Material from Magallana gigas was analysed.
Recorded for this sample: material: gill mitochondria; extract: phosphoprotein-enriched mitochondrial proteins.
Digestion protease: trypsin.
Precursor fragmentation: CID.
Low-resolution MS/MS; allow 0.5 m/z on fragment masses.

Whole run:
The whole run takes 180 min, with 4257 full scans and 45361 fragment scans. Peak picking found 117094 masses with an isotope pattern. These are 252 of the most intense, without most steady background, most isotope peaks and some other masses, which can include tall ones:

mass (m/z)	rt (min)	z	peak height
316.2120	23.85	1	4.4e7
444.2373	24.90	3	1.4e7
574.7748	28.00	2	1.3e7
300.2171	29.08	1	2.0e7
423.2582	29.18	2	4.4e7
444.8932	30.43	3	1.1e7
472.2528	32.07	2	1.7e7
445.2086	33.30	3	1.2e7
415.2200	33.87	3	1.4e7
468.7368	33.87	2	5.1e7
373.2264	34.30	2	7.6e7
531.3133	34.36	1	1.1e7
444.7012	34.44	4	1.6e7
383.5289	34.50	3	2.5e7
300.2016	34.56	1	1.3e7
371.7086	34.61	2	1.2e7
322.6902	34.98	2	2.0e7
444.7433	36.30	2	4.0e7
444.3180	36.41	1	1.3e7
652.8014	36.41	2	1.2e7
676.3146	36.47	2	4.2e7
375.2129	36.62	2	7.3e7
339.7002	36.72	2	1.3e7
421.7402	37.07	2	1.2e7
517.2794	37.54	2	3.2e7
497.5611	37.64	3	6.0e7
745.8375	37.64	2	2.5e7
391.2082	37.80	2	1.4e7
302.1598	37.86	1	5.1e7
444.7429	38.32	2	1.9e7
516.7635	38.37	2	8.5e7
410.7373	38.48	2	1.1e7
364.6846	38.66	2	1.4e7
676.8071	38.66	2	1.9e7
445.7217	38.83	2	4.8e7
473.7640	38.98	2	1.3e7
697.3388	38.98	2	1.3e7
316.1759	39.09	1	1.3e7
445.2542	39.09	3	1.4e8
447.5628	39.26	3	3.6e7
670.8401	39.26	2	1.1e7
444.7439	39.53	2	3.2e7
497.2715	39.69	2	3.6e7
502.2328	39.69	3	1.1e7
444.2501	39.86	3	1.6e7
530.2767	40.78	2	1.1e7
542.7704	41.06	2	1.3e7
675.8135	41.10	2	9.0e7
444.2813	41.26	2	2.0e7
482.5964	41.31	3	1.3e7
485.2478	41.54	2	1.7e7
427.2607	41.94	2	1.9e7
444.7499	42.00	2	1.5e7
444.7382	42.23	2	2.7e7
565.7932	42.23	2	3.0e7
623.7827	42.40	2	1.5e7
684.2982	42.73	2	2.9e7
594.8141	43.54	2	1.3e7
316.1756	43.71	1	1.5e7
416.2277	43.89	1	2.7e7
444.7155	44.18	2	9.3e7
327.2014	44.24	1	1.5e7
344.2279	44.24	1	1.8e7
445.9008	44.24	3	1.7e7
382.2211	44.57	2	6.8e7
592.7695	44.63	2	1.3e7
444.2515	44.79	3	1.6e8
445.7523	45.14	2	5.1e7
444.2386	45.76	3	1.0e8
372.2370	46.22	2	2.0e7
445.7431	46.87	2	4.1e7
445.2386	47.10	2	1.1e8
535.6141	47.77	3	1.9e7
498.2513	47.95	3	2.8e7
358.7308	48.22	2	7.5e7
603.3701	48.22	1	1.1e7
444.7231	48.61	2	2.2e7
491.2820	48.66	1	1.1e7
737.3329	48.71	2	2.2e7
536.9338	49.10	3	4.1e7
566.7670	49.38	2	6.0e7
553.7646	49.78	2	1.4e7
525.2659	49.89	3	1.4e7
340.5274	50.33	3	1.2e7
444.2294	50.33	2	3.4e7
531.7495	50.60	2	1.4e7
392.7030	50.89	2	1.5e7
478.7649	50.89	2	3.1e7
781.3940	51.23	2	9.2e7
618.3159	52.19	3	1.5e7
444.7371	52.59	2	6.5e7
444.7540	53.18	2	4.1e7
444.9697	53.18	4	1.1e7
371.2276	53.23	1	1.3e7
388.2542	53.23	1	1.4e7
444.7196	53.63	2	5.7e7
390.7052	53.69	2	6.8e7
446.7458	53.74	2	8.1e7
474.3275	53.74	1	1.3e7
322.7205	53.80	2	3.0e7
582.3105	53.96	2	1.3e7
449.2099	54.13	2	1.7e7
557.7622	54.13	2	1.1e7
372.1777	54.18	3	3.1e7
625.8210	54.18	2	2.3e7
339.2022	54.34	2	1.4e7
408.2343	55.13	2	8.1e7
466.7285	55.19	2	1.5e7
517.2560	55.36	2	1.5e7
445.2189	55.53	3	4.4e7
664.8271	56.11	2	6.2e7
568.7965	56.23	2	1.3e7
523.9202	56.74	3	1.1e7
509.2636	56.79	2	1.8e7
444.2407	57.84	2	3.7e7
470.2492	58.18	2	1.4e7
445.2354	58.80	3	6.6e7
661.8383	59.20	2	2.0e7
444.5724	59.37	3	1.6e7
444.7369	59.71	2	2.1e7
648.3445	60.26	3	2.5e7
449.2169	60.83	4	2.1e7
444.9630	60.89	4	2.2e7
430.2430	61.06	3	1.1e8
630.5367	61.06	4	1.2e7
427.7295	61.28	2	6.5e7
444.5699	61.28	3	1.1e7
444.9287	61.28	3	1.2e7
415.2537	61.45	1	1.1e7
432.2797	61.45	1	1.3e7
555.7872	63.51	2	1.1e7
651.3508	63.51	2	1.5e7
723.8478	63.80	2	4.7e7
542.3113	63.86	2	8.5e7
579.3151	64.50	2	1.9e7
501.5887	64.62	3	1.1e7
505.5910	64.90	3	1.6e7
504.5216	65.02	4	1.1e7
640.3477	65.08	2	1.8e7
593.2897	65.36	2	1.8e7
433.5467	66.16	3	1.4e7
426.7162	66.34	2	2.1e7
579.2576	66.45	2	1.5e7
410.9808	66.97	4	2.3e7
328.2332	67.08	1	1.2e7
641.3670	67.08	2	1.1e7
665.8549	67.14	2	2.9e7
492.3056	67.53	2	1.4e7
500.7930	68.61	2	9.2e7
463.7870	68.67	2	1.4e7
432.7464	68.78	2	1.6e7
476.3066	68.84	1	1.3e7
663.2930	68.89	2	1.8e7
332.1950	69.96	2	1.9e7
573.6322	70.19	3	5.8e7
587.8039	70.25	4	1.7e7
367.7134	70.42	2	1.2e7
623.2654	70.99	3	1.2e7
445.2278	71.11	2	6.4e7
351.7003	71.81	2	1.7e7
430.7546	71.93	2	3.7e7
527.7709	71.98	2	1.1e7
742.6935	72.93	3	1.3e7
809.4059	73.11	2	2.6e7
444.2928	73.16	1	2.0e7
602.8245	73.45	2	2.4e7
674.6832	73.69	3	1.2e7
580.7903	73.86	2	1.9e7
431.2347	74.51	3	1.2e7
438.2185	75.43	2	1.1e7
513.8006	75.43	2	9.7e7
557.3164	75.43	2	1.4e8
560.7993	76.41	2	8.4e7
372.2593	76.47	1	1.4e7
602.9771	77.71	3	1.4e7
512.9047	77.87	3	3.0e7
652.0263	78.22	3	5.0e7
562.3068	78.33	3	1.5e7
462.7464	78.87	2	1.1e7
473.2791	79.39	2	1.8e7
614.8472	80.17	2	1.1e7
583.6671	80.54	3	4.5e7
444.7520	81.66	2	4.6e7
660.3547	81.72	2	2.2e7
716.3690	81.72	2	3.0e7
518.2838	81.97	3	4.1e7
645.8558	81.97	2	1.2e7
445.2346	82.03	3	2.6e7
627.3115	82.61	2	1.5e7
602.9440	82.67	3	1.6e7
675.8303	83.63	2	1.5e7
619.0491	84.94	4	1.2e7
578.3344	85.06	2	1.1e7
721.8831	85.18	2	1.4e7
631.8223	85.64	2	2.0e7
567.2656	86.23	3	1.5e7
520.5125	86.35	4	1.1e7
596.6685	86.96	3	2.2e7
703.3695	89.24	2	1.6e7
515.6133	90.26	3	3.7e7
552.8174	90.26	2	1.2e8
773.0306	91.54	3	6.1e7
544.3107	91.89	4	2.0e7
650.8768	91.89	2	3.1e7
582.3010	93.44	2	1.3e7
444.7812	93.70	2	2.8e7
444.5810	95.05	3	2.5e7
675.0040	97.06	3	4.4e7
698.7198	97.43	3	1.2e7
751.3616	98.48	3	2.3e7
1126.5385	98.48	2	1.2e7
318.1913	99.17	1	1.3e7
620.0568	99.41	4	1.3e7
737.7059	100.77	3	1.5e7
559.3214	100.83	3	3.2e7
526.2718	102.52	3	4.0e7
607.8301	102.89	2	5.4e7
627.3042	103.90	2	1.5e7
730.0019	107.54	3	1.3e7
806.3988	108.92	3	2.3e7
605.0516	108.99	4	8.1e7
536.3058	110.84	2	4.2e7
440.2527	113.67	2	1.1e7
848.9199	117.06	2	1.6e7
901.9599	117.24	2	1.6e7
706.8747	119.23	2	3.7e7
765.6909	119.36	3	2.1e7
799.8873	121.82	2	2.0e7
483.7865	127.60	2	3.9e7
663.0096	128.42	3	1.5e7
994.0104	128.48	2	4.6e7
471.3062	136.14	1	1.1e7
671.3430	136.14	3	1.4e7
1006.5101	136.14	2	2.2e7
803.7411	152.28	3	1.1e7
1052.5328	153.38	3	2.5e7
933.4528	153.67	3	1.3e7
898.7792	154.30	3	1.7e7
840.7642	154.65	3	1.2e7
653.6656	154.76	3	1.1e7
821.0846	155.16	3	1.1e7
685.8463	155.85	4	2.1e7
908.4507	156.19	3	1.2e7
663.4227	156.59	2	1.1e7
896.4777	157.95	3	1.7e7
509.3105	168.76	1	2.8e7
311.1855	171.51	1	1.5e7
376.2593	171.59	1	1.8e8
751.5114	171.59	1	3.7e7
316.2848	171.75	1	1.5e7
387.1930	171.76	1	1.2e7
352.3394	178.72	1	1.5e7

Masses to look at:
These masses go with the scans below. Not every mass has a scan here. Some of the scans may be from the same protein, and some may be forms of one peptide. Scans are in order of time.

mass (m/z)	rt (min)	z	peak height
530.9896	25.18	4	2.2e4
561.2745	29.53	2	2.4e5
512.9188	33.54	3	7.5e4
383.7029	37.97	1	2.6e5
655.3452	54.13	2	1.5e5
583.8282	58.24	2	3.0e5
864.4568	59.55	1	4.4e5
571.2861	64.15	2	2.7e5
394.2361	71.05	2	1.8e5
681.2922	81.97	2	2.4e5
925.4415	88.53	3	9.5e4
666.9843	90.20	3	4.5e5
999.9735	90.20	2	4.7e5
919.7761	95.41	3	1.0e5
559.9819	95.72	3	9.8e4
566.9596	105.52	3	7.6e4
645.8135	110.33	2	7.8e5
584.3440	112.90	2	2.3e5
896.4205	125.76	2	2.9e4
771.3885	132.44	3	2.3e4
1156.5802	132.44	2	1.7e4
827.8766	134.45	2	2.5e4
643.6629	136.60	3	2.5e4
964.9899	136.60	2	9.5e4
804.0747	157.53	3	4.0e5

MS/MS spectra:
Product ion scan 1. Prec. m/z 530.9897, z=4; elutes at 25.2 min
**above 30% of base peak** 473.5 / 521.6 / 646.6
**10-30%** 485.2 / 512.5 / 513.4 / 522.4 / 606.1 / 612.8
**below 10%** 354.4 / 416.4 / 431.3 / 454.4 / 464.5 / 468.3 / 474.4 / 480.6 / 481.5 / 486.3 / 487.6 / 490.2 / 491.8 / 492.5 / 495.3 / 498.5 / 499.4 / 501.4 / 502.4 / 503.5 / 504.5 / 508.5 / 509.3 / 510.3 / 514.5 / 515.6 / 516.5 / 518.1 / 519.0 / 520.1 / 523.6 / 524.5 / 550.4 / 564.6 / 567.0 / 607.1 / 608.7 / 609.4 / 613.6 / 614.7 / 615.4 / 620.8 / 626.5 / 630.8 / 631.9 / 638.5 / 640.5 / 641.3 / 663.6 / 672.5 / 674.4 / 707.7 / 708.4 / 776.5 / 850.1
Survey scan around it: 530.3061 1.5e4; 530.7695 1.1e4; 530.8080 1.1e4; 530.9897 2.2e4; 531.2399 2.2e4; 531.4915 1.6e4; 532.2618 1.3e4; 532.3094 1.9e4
Best match: AITHFHADEGHEETDQQR, probability 0.99
Assigned peaks: 521.6 = y8++ | 612.8 = y15+++ | 646.6 = y16+++ | 640.5 = y16-H2O+++

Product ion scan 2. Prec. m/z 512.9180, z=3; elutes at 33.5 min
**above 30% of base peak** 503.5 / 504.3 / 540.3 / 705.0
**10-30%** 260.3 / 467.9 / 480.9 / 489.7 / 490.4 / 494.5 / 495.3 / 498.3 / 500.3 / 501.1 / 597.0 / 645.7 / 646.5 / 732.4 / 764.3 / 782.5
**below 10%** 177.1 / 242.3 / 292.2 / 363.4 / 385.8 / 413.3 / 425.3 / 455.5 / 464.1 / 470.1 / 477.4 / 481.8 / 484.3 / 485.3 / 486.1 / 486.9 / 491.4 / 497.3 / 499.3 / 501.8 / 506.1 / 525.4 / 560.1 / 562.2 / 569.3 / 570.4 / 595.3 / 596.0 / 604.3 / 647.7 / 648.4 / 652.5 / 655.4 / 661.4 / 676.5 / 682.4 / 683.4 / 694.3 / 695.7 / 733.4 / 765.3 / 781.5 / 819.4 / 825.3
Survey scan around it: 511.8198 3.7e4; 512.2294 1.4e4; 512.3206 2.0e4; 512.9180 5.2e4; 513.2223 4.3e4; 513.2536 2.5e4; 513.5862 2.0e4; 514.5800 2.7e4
Best match: KSEIPQEYHYSR, probability 0.90
Assigned peaks: 425.3 = y3 | 562.2 = y4 | 540.3 = y8++ | 597.0 = y9++ | 661.4 = y10++ | 705.0 = y11++

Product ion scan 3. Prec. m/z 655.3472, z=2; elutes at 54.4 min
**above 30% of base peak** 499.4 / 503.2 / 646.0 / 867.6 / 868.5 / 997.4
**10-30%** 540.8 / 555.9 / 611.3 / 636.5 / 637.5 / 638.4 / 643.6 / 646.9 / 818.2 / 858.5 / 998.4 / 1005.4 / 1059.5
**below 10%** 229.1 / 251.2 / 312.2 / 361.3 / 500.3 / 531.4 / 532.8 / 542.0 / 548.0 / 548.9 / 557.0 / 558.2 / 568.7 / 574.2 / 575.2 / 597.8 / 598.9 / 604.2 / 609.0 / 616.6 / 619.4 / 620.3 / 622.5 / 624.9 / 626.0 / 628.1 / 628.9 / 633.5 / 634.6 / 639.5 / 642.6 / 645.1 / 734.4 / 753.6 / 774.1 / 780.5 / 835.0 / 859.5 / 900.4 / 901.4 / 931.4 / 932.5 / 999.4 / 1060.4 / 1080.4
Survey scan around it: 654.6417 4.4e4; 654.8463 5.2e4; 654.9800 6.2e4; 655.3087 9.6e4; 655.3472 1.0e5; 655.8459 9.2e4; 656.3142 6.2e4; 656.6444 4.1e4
Best match: HLQIAQELSDR, probability 0.90
Assigned peaks: 619.4 = y5 | 818.2 = y7 | 931.4 = y8 | 1059.5 = y9 | 251.2 = b2 | 361.3 = b3-H2O | 646.0 = parent-H2O++ | 932.5 = y8 isotope | 1060.4 = y9 isotope

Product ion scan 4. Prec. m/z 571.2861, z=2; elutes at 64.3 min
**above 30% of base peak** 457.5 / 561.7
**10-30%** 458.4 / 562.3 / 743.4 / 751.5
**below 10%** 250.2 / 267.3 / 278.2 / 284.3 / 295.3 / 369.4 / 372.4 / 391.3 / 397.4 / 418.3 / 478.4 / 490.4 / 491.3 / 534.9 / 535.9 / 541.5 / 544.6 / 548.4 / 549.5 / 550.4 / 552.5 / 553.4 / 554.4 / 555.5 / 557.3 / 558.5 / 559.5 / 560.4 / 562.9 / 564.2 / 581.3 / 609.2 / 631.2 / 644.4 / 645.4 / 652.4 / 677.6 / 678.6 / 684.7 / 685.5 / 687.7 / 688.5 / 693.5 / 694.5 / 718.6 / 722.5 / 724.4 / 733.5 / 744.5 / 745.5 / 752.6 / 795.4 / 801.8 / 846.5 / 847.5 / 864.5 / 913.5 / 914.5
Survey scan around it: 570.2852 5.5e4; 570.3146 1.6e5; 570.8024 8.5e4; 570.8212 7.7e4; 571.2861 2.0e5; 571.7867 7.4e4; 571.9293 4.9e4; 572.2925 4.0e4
Best match: NYIVAYADGR, probability 0.99
Assigned peaks: 418.3 = y4 | 581.3 = y5 | 652.4 = y6 | 751.5 = y7 | 864.5 = y8 | 278.2 = b2 | 391.3 = b3 | 490.4 = b4 | 724.4 = b6 | 795.4 = b7 | 846.5 = y8-H2O | 250.2 = a2 | 562.3 = parent-H2O++ | 752.6 = y7 isotope

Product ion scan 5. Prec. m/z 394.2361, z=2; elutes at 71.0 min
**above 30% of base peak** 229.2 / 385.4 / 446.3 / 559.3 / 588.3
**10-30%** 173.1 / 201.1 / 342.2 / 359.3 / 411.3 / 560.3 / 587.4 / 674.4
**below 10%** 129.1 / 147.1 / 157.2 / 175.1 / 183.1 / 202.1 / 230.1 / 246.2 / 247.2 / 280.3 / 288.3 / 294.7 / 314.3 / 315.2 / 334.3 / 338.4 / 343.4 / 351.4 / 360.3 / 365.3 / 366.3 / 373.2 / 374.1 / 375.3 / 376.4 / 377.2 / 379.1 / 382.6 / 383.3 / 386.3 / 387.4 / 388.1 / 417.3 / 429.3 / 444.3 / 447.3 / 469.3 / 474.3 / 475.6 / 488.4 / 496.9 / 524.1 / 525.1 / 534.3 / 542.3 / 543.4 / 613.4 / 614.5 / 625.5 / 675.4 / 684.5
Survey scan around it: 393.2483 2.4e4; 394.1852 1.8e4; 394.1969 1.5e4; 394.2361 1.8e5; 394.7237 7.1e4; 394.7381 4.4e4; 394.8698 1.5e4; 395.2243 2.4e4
Best match: LDLSLAR, probability 0.99
Assigned peaks: 175.1 = y1 | 246.2 = y2 | 359.3 = y3 | 446.3 = y4 | 559.3 = y5 | 280.3 = y5++ | 674.4 = y6 | 229.2 = b2 | 342.2 = b3 | 613.4 = b6 | 411.3 = b4-H2O | 201.1 = a2 | 314.3 = a3 | 385.4 = parent-H2O++ | 360.3 = y3 isotope | 447.3 = y4 isotope | 560.3 = y5 isotope | 675.4 = y6 isotope

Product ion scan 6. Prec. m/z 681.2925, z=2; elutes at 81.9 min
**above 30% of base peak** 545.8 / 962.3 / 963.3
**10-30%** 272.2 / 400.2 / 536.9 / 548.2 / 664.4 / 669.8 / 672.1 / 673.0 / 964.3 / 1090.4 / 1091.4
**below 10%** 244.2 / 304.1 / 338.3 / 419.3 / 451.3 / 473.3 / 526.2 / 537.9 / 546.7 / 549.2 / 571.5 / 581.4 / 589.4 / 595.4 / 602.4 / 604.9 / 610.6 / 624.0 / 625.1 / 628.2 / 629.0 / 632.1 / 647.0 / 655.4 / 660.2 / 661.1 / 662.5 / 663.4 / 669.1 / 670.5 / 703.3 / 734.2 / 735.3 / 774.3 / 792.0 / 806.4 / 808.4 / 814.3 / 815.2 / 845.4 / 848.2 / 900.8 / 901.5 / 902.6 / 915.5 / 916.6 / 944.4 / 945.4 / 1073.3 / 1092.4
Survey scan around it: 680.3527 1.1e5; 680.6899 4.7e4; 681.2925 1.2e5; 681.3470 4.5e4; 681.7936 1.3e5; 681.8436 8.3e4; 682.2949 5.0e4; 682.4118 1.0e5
Best match: DGVQPMWEDER, probability 0.99
Assigned peaks: 304.1 = y2 | 419.3 = y3 | 548.2 = y4 | 734.2 = y5 | 962.3 = y7 | 1090.4 = y8 | 545.8 = y8++ | 624.0 = y10++ | 272.2 = b3 | 400.2 = b4 | 628.2 = b6 | 814.3 = b7 | 848.2 = y6-NH3 | 944.4 = y7-H2O | 1073.3 = y8-NH3 | 536.9 = y8-H2O++ | 672.1 = parent-H2O++ | 549.2 = y4 isotope | 735.3 = y5 isotope | 815.2 = b7 isotope | 963.3 = y7 isotope

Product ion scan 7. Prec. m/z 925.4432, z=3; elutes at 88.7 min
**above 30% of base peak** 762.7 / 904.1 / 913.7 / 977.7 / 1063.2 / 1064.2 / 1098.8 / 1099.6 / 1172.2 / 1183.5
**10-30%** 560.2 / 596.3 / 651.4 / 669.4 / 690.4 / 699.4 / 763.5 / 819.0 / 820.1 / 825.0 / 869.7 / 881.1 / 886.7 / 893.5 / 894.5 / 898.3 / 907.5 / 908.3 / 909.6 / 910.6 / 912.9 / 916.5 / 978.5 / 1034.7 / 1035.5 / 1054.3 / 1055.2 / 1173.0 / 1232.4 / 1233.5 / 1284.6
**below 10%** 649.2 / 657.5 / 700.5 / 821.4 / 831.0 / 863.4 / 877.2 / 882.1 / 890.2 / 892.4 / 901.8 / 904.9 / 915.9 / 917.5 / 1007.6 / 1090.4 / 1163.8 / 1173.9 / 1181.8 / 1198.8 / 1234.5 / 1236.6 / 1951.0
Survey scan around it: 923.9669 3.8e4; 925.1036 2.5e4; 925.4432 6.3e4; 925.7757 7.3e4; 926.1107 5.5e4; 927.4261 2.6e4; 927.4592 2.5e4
Best match: N[Deamidated]GEEM[Oxidation]AGNTDTLPIDTSTPIPETKPK picked at isotope +1, probability 0.90
Assigned peaks: 699.4 = y6 | 909.6 = y8 | 1198.8 = y11 | 657.5 = y12++ | 762.7 = y14++ | 819.0 = y15++ | 869.7 = y16++ | 977.7 = y18++ | 1034.7 = y19++ | 1063.2 = y20++ | 1098.8 = y21++ | 1172.2 = y22++ | 1236.6 = y23++ | 825.0 = y23+++ | 649.2 = b6 | 892.4 = y8-NH3 | 560.2 = b5-H2O | 1232.4 = b12-H2O | 1233.5 = b12-NH3 | 700.5 = y6 isotope | 910.6 = y8 isotope | 1234.5 = b12-NH3 isotope

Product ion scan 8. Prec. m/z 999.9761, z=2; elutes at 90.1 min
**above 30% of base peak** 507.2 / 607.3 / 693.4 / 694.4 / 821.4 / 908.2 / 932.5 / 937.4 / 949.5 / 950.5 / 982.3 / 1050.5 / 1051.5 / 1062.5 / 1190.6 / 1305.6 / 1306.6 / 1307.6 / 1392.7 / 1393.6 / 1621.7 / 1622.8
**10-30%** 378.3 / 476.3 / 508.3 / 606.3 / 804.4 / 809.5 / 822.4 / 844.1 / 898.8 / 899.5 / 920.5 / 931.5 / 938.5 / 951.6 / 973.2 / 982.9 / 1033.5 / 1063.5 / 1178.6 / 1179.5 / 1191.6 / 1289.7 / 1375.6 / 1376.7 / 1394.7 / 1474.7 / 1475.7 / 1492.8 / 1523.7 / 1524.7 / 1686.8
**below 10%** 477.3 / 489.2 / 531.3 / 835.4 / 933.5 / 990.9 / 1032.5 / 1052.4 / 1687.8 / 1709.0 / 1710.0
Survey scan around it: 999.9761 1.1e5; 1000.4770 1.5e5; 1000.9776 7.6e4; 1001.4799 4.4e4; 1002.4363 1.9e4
Best match: ALQYMSDQIQQSVESSGK, probability 0.99
Assigned peaks: 378.3 = y4 | 507.2 = y5 | 606.3 = y6 | 693.4 = y7 | 821.4 = y8 | 949.5 = y9 | 1062.5 = y10 | 1190.6 = y11 | 1305.6 = y12 | 1392.7 = y13 | 1523.7 = y14 | 1686.8 = y15 | 844.1 = y15++ | 908.2 = y16++ | 476.3 = b4 | 607.3 = b5 | 809.5 = b7 | 937.4 = b8 | 1050.5 = b9 | 1178.6 = b10 | 1306.6 = b11 | 1492.8 = b13 | 1621.7 = b14 | 489.2 = y5-H2O | 804.4 = y8-NH3 | 931.5 = y9-H2O | 932.5 = y9-NH3 | 920.5 = b8-NH3 | 1032.5 = b9-H2O | 1033.5 = b9-NH3 | 1289.7 = b11-NH3 | 1474.7 = b13-H2O | 1375.6 = b12-H2O or y13-NH3 | 990.9 = parent-H2O++ | 508.3 = y5 isotope | 822.4 = y8 isotope | 933.5 = y9-NH3 isotope | 938.5 = b8 isotope | 950.5 = y9 isotope | 1051.5 = b9 isotope | 1063.5 = y10 isotope | 1179.5 = b10 isotope | 1191.6 = y11 isotope | 1307.6 = b11 isotope | 1524.7 = y14 isotope | 1622.8 = b14 isotope | 1687.8 = y15 isotope

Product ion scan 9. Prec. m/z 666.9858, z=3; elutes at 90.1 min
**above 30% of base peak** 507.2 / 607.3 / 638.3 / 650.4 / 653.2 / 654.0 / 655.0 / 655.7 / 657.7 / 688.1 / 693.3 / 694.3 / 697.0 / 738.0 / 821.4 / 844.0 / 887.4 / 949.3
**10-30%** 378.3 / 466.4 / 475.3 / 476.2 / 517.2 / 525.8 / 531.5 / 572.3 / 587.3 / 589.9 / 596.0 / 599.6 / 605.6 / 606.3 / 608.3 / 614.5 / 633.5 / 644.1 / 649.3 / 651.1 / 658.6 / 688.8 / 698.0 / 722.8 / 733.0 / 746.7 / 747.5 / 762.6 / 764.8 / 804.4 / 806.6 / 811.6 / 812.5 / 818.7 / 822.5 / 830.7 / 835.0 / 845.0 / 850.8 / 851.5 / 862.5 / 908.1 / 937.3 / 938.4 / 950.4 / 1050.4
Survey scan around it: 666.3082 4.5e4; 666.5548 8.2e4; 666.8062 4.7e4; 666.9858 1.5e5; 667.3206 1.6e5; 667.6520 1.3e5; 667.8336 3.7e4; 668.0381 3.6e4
The same neutral mass as scan 8, in a different charge state and at about the same time. Shared peaks include that scan's y4, y5, y6, y7, y8, y9, y15++ and y16++.
Best match: ALQYMSDQIQQSVESSGK, probability 0.99
Assigned peaks: 378.3 = y4 | 507.2 = y5 | 606.3 = y6 | 693.3 = y7 | 821.4 = y8 | 949.3 = y9 | 475.3 = y9++ | 596.0 = y11++ | 653.2 = y12++ | 697.0 = y13++ | 762.6 = y14++ | 844.0 = y15++ | 908.1 = y16++ | 607.3 = b5 | 1050.4 = b9 | 525.8 = b9++ | 589.9 = b10++ | 654.0 = b11++ | 811.6 = b14++ | 738.0 = b13-H2O++ | 608.3 = b5 isotope | 822.5 = y8 isotope | 950.4 = y9 isotope

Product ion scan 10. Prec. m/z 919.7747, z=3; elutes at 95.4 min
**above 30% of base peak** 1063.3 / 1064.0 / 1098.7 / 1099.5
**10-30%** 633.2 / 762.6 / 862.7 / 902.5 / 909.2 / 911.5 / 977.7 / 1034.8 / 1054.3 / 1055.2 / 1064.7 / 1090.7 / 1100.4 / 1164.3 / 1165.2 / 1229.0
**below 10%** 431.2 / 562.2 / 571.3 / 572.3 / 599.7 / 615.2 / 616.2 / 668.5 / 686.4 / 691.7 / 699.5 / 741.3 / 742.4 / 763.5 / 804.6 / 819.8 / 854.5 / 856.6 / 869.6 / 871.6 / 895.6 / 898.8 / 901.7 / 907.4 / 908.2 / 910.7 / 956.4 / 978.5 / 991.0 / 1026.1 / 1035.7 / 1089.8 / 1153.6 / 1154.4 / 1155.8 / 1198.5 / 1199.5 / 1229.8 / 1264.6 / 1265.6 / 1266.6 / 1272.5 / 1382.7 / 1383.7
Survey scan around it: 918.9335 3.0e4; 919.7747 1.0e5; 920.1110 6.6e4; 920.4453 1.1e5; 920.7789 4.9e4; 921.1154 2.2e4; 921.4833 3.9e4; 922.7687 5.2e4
Best match: N[Deamidated]GEEMAGNTDTLPIDTSTPIPETKPK, probability 0.85
Assigned peaks: 699.5 = y6 | 1198.5 = y11 | 762.6 = y14++ | 869.6 = y16++ | 977.7 = y18++ | 1034.8 = y19++ | 1063.3 = y20++ | 1098.7 = y21++ | 1164.3 = y22++ | 1229.0 = y23++ | 819.8 = y23+++ | 862.7 = y24+++ | 431.2 = b4 | 562.2 = b5 | 633.2 = b6 | 615.2 = b6-H2O

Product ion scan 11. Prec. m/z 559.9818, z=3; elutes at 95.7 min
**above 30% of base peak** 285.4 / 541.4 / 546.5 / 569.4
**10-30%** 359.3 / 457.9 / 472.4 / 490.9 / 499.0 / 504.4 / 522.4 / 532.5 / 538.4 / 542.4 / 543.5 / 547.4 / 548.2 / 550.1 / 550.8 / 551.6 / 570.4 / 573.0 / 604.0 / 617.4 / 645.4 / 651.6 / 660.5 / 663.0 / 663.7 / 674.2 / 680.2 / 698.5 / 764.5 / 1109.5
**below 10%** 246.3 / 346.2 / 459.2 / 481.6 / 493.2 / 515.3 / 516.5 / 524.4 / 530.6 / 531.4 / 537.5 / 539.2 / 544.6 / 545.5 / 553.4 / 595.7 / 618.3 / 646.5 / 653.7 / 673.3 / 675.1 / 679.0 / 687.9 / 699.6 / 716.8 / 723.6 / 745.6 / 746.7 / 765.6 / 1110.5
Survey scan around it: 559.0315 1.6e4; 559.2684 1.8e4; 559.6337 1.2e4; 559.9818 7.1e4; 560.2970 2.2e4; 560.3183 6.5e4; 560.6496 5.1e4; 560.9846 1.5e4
Best match: LPGHVLFSEEPLIAR, probability 0.99
Assigned peaks: 246.3 = y2 | 359.3 = y3 | 472.4 = y4 | 569.4 = y5 | 285.4 = y5++ | 698.5 = y6 | 457.9 = y8++ | 531.4 = y9++ | 504.4 = b5 | 617.4 = b6 | 764.5 = b7 | 490.9 = b9++ | 1109.5 = b10 | 604.0 = b11++ | 660.5 = b12++ | 716.8 = b13++ | 546.5 = b10-H2O++ | 651.6 = b12-H2O++ | 522.4 = y9-H2O++ or y14+++ | 570.4 = y5 isotope | 699.6 = y6 isotope | 765.6 = b7 isotope | 1110.5 = b10 isotope

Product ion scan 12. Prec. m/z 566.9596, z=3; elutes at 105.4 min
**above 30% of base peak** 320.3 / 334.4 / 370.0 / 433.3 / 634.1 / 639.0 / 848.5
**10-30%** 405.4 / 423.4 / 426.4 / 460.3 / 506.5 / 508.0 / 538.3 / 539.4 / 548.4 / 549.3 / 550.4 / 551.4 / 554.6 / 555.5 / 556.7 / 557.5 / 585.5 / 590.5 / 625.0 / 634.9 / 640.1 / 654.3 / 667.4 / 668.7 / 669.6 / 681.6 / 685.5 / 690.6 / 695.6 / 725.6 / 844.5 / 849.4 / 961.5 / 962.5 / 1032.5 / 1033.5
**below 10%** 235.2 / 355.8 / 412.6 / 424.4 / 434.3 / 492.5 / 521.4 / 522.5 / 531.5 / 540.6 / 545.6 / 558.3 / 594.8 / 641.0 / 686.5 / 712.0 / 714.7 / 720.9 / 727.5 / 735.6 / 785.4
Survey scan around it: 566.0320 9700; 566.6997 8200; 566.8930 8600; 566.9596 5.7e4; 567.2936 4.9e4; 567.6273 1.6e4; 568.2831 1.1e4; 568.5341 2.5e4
Best match: [Gln->pyro-Glu]-QAHIPHALYFDLYK, probability 0.99
Assigned peaks: 423.4 = y3 | 538.3 = y4 | 685.5 = y5 | 848.5 = y6 | 961.5 = y7 | 585.5 = y9++ | 634.1 = y10++ | 690.6 = y11++ | 320.3 = b3 | 433.3 = b4 | 667.4 = b6 | 334.4 = b6++ | 370.0 = b7++ | 639.0 = b11++ | 695.6 = b12++ | 521.4 = y4-NH3 | 426.4 = b8++ or b11+++ | 508.0 = b9++ or y8-H2O++ | 434.3 = b4 isotope | 849.4 = y6 isotope | 962.5 = y7 isotope

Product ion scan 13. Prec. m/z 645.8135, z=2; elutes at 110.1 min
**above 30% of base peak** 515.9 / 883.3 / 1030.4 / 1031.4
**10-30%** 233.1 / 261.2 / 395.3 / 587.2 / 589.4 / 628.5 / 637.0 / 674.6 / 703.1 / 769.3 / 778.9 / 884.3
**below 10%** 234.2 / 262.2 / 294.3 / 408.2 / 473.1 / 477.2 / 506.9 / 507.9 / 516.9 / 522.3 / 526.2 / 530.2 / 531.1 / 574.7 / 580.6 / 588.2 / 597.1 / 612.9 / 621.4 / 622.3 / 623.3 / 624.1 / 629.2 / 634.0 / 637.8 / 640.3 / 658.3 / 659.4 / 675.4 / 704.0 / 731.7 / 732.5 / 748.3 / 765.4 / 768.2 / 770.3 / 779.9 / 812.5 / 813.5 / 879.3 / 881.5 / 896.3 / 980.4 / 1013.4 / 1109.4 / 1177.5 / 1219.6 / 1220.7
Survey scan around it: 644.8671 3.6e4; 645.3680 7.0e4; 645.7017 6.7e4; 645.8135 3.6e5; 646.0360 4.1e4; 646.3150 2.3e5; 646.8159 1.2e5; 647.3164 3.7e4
Best match: LFFNENMTFK, probability 0.99
Assigned peaks: 395.3 = y3 | 526.2 = y4 | 640.3 = y5 | 769.3 = y6 | 883.3 = y7 | 1030.4 = y8 | 515.9 = y8++ | 1177.5 = y9 | 589.4 = y9++ | 261.2 = b2 | 408.2 = b3 | 522.3 = b4 | 765.4 = b6 | 896.3 = b7 | 622.3 = y5-H2O | 1013.4 = y8-NH3 | 748.3 = b6-NH3 | 879.3 = b7-NH3 | 980.4 = b8-NH3 | 233.1 = a2 | 623.3 = y5-NH3 or a5 | 637.0 = parent-H2O++ | 770.3 = y6 isotope | 884.3 = y7 isotope | 1031.4 = y8 isotope

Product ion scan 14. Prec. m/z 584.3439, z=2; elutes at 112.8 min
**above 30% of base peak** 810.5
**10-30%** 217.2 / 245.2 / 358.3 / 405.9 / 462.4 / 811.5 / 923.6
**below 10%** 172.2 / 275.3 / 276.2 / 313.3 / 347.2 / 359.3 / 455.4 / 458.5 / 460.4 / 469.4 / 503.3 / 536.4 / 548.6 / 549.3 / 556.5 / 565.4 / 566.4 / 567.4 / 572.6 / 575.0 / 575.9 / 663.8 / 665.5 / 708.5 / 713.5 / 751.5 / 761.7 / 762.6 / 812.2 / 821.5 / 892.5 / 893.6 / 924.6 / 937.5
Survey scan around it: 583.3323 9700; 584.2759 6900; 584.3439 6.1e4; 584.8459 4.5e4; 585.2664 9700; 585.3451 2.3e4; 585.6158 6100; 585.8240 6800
Best match: MLLPPILDQK, probability 0.99
Assigned peaks: 275.3 = y2 | 713.5 = y6 | 810.5 = y7 | 405.9 = y7++ | 923.6 = y8 | 462.4 = y8++ | 245.2 = b2 | 358.3 = b3 | 665.5 = b6 | 893.6 = b8 | 217.2 = a2 | 359.3 = b3 isotope | 811.5 = y7 isotope | 924.6 = y8 isotope

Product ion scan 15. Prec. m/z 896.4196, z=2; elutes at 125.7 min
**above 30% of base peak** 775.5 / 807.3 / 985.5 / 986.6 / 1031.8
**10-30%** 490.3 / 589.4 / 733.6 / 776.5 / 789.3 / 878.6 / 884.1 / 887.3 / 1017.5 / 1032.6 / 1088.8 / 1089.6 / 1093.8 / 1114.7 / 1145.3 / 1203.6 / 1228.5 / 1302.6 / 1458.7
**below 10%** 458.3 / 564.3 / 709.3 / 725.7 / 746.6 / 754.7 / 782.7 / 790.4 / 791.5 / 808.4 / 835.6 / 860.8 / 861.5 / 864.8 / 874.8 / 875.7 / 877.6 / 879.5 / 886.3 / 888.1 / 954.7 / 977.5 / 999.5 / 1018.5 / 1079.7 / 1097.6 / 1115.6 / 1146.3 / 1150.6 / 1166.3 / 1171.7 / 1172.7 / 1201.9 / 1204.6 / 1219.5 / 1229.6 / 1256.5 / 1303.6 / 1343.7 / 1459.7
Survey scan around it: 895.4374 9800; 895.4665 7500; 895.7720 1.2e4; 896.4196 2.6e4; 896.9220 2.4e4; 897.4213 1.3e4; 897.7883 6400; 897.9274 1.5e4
Best match: WFDN[Deamidated]GGEPIWVTNQK, probability 0.98
Assigned peaks: 490.3 = y4 | 589.4 = y5 | 775.5 = y6 | 985.5 = y8 | 1114.7 = y9 | 1171.7 = y10 | 1228.5 = y11 | 1343.7 = y12 | 1458.7 = y13 | 564.3 = b4 | 807.3 = b7 | 1017.5 = b9 | 1203.6 = b10 | 1302.6 = b11 | 1097.6 = y9-NH3 | 789.3 = b7-H2O | 886.3 = b8-H2O | 999.5 = b9-H2O | 776.5 = y6 isotope | 808.4 = b7 isotope | 986.6 = y8 isotope | 1018.5 = b9 isotope | 1115.6 = y9 isotope | 1172.7 = y10 isotope | 1204.6 = b10 isotope | 1229.6 = y11 isotope | 1303.6 = b11 isotope | 1459.7 = y13 isotope

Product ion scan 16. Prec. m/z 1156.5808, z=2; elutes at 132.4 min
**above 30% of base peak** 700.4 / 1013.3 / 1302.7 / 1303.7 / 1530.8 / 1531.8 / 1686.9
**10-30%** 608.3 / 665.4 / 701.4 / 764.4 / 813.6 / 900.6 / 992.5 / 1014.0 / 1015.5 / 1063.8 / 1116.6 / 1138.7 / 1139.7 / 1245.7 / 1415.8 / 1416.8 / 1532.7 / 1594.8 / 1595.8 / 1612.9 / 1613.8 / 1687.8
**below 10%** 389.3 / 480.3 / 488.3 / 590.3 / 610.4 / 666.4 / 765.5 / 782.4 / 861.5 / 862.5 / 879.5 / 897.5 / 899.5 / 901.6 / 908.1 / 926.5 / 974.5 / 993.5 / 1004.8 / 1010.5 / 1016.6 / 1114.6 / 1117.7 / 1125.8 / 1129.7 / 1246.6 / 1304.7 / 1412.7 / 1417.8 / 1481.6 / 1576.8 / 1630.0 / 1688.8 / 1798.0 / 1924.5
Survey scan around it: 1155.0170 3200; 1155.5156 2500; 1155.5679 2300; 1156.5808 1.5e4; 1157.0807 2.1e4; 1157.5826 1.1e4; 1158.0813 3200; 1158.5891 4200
Best match: EGTPLQGVDLGETDSLPDVLEK, probability 0.99
Assigned peaks: 389.3 = y3 | 488.3 = y4 | 700.4 = y6 | 813.6 = y7 | 900.6 = y8 | 1015.5 = y9 | 1116.6 = y10 | 1245.7 = y11 | 1302.7 = y12 | 1415.8 = y13 | 1530.8 = y14 | 1630.0 = y15 | 1686.9 = y16 | 908.1 = y17++ | 1013.3 = y19++ | 1063.8 = y20++ | 782.4 = b8 | 897.5 = b9 | 1010.5 = b10 | 1412.7 = b14 | 1798.0 = y17-NH3 | 480.3 = b5-H2O | 608.3 = b6-H2O | 665.4 = b7-H2O | 764.4 = b8-H2O | 879.5 = b9-H2O | 992.5 = b10-H2O | 1481.6 = b15-H2O | 1594.8 = b16-H2O | 1612.9 = b16 or y15-NH3 | 701.4 = y6 isotope | 901.6 = y8 isotope | 1016.6 = y9 isotope | 1117.7 = y10 isotope | 1246.6 = y11 isotope | 1303.7 = y12 isotope | 1416.8 = y13 isotope | 1531.8 = y14 isotope | 1687.8 = y16 isotope

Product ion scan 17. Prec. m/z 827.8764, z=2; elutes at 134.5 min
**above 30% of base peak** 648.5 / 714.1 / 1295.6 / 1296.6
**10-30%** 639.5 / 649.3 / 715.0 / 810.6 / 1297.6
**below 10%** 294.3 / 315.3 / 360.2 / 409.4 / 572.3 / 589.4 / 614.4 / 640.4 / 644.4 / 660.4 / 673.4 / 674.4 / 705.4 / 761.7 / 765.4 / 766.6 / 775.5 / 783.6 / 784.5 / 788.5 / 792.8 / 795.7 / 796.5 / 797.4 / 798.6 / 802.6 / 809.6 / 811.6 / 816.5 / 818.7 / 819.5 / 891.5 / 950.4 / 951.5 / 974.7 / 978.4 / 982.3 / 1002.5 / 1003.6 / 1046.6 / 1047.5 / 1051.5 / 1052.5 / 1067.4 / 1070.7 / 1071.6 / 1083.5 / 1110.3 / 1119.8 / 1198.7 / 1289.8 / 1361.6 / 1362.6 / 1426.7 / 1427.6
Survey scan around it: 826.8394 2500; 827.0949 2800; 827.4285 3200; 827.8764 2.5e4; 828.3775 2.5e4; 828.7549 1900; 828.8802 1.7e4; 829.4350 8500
Best match: DIMPFTNYTYDFK, probability 0.99
Assigned peaks: 294.3 = y2 | 572.3 = y4 | 673.4 = y5 | 950.4 = y7 | 1051.5 = y8 | 1198.7 = y9 | 1295.6 = y10 | 648.5 = y10++ | 1426.7 = y11 | 714.1 = y11++ | 360.2 = b3 | 705.4 = b6 | 1083.5 = b9 | 1361.6 = b11 | 639.5 = y10-H2O++ | 674.4 = y5 isotope | 951.5 = y7 isotope | 1052.5 = y8 isotope | 1296.6 = y10 isotope | 1362.6 = b11 isotope | 1427.6 = y11 isotope

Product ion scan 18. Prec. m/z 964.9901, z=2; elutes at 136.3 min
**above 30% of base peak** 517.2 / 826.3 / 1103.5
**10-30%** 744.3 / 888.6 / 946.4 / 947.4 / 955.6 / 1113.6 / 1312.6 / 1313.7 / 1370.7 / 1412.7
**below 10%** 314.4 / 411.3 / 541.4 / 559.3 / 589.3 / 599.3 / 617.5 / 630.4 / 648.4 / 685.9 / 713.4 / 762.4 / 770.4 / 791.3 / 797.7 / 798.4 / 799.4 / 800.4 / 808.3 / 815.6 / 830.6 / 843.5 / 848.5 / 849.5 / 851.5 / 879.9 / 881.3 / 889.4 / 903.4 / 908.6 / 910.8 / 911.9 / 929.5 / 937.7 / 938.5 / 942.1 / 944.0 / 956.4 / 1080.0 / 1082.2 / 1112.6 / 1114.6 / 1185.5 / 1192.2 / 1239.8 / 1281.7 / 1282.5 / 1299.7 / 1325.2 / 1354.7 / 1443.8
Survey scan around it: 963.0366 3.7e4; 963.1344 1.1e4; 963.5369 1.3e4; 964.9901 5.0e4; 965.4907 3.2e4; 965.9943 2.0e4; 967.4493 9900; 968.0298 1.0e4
Best match: [Acetyl]-ATVMNPGIPYVGGIPGGMR, probability 0.99
Assigned peaks: 517.2 = y5 | 630.4 = y6 | 744.3 = y8 | 843.5 = y9 | 1103.5 = y11 | 1370.7 = y14 | 685.9 = y14++ | 908.6 = y18++ | 559.3 = b5 | 713.4 = b7 | 826.3 = b8 | 1185.5 = b11 | 1412.7 = b14 | 1281.7 = b13-H2O | 798.4 = a8

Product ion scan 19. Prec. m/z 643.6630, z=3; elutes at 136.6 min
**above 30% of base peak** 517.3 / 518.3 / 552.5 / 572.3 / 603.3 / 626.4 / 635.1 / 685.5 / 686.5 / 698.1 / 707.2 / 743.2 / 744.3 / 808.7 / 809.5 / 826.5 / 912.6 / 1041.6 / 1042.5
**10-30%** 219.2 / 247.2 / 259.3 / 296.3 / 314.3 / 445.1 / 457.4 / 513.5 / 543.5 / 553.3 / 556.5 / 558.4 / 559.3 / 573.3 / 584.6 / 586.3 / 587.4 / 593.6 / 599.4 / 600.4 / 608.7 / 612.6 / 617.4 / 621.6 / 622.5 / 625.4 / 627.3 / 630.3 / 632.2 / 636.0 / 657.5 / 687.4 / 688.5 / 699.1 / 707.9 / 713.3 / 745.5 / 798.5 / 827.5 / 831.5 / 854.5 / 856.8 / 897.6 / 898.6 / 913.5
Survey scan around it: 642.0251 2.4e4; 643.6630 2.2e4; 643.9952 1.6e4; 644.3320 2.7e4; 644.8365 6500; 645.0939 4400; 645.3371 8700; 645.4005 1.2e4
The same neutral mass as scan 18, in a different charge state and at about the same time. The peaks in common include scan 18's b5, b7, b8, y5, y6 and y8.
Best match: [Acetyl]-ATVMNPGIPYVGGIPGGMR, probability 0.99
Assigned peaks: 517.3 = y5 | 259.3 = y5++ | 630.3 = y6 | 744.3 = y8 | 552.5 = y11++ | 743.2 = y15++ | 808.7 = y16++ | 314.3 = b3 | 445.1 = b4 | 559.3 = b5 | 713.3 = b7 | 826.5 = b8 | 593.6 = b11++ | 707.2 = b14++ | 296.3 = b3-H2O | 698.1 = b14-H2O++ | 518.3 = y5 isotope | 745.5 = y8 isotope | 827.5 = b8 isotope

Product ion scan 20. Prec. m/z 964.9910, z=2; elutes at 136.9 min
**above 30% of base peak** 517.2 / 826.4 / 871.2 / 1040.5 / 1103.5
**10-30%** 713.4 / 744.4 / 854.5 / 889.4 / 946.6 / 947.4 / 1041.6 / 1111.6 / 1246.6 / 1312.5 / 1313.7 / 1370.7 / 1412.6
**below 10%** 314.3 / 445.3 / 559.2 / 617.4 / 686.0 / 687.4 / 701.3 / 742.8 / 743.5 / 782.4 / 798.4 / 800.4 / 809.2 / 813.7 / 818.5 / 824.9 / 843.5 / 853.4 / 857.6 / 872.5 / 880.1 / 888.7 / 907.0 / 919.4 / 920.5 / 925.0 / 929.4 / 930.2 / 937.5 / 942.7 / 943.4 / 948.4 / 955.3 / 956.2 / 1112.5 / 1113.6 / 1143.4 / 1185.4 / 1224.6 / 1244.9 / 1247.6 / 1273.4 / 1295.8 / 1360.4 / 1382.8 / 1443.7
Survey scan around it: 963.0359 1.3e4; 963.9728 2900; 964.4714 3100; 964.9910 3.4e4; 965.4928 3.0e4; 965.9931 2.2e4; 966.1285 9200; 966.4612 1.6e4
Same neutral mass as scan 19, at another charge and at about the same time. The peaks in common include scan 19's b3, b4, b5, b7, b8, y5 and y8.
Best match: [Acetyl]-ATVMNPGIPYVGGIPGGMR, probability 0.99
Assigned peaks: 517.2 = y5 | 687.4 = y7 | 744.4 = y8 | 843.5 = y9 | 1103.5 = y11 | 1370.7 = y14 | 686.0 = y14++ | 314.3 = b3 | 445.3 = b4 | 559.2 = b5 | 713.4 = b7 | 826.4 = b8 | 1185.4 = b11 | 1412.6 = b14 | 809.2 = b8-NH3 | 1224.6 = b12-H2O | 798.4 = a8

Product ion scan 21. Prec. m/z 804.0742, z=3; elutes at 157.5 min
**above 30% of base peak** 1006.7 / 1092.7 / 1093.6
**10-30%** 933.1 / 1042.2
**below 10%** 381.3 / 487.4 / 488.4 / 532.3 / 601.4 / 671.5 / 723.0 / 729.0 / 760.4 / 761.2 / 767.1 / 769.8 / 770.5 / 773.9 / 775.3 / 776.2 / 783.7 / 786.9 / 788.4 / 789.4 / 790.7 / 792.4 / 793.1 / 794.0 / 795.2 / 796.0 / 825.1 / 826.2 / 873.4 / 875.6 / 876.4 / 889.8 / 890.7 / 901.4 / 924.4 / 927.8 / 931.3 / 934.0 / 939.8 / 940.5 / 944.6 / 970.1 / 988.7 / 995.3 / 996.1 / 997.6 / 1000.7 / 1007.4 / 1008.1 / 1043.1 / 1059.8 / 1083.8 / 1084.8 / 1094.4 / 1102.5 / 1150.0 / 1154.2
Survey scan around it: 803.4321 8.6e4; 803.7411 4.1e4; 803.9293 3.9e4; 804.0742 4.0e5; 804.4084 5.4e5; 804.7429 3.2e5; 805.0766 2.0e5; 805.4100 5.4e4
Best match: LITAFDTVEDFWALYNHVQK, probability 0.90
Assigned peaks: 775.3 = y12++ | 875.6 = y14++ | 933.1 = y15++ | 1006.7 = y16++ | 671.5 = y16+++ | 1042.2 = y17++ | 1092.7 = y18++ | 729.0 = y18+++ | 770.5 = y6-H2O | 723.0 = y18-H2O+++

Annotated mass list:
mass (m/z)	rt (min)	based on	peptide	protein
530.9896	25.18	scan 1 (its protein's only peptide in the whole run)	AITHFHADEGHEETDQQR	Multiple coagulation factor deficiency protein 2-like protein (K1RKB9) (rests on one peptide)
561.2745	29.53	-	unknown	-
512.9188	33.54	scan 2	KSEIPQEYHYSR	Ectonucleotide pyrophosphatase/phosphodiesterase family member 5 (A0A8W8JJW2)
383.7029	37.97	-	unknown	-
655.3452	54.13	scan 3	HLQIAQELSDR	G-protein-signaling modulator 2 (K1RFG0)
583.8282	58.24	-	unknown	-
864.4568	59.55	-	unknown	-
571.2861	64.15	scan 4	NYIVAYADGR	Dipeptidyl peptidase 4 (A0A8W8KRD3)
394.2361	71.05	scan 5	LDLSLAR	G-protein-signaling modulator 2 (K1RFG0)
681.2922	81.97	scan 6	DGVQPMWEDER	Eukaryotic translation initiation factor 4E (A0A8W8KY06)
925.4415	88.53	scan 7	N[Deamidated]GEEM[Oxidation]AGNTDTLPIDTSTPIPETKPK picked at isotope +1	Otopetrin-1 (K1PH08)
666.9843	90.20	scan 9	ALQYMSDQIQQSVESSGK	ATP-dependent 6-phosphofructokinase (A0A8W8NW87)
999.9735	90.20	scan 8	ALQYMSDQIQQSVESSGK	ATP-dependent 6-phosphofructokinase (A0A8W8NW87)
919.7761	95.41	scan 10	N[Deamidated]GEEMAGNTDTLPIDTSTPIPETKPK	Otopetrin-1 (K1PH08)
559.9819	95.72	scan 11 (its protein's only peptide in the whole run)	LPGHVLFSEEPLIAR	Axonemal 84 kDa protein (K1QH36) (rests on one peptide)
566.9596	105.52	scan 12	[Gln->pyro-Glu]-QAHIPHALYFDLYK	Rhodanese domain-containing protein (A0A8W8I9F3)
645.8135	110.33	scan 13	LFFNENMTFK	Rhodanese domain-containing protein (A0A8W8I9F3)
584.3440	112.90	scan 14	MLLPPILDQK	Dipeptidyl peptidase 4 (A0A8W8KRD3)
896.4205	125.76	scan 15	WFDN[Deamidated]GGEPIWVTNQK	Ectonucleotide pyrophosphatase/phosphodiesterase family member 5 (A0A8W8JJW2)
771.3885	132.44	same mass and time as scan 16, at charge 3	EGTPLQGVDLGETDSLPDVLEK	60 kDa SS-A/Ro ribonucleoprotein (K1R051)
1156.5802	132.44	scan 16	EGTPLQGVDLGETDSLPDVLEK	60 kDa SS-A/Ro ribonucleoprotein (K1R051)
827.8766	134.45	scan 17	DIMPFTNYTYDFK	poly(A)-specific ribonuclease (A0A8W8MGK6)
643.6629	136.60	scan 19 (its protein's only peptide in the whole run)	[Acetyl]-ATVMNPGIPYVGGIPGGMR	Galectin (A0A8W8I555) (rests on one peptide)
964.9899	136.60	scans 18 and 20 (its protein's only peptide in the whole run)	[Acetyl]-ATVMNPGIPYVGGIPGGMR	Galectin (A0A8W8I555) (rests on one peptide)
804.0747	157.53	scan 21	LITAFDTVEDFWALYNHVQK	Eukaryotic translation initiation factor 4E (A0A8W8KY06)

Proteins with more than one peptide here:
- Scans 2 and 15: 2 peptides of Ectonucleotide pyrophosphatase/phosphodiesterase family member 5 (A0A8W8JJW2, Magallana gigas). These scans cover residues 127-141 and 316-327 of its 501 residues.
- Scans 3 and 5: 2 peptides of G-protein-signaling modulator 2 (CGI_10024438, K1RFG0, Magallana gigas). These scans cover residues 63-69 and 284-294 of its 588 residues.
- Scans 4 and 14: 2 peptides of Dipeptidyl peptidase 4 (A0A8W8KRD3, Magallana gigas). These scans cover residues 554-563 and 600-609 of its 813 residues.
- Scans 6 and 21: 2 peptides of Eukaryotic translation initiation factor 4E (A0A8W8KY06, Magallana gigas). These scans cover residues 150-169 and 184-194 of its 305 residues.
- Scans 12 and 13: 2 peptides of Rhodanese domain-containing protein (A0A8W8I9F3, Magallana gigas). These scans cover residues 68-81 and 235-244 of its 297 residues.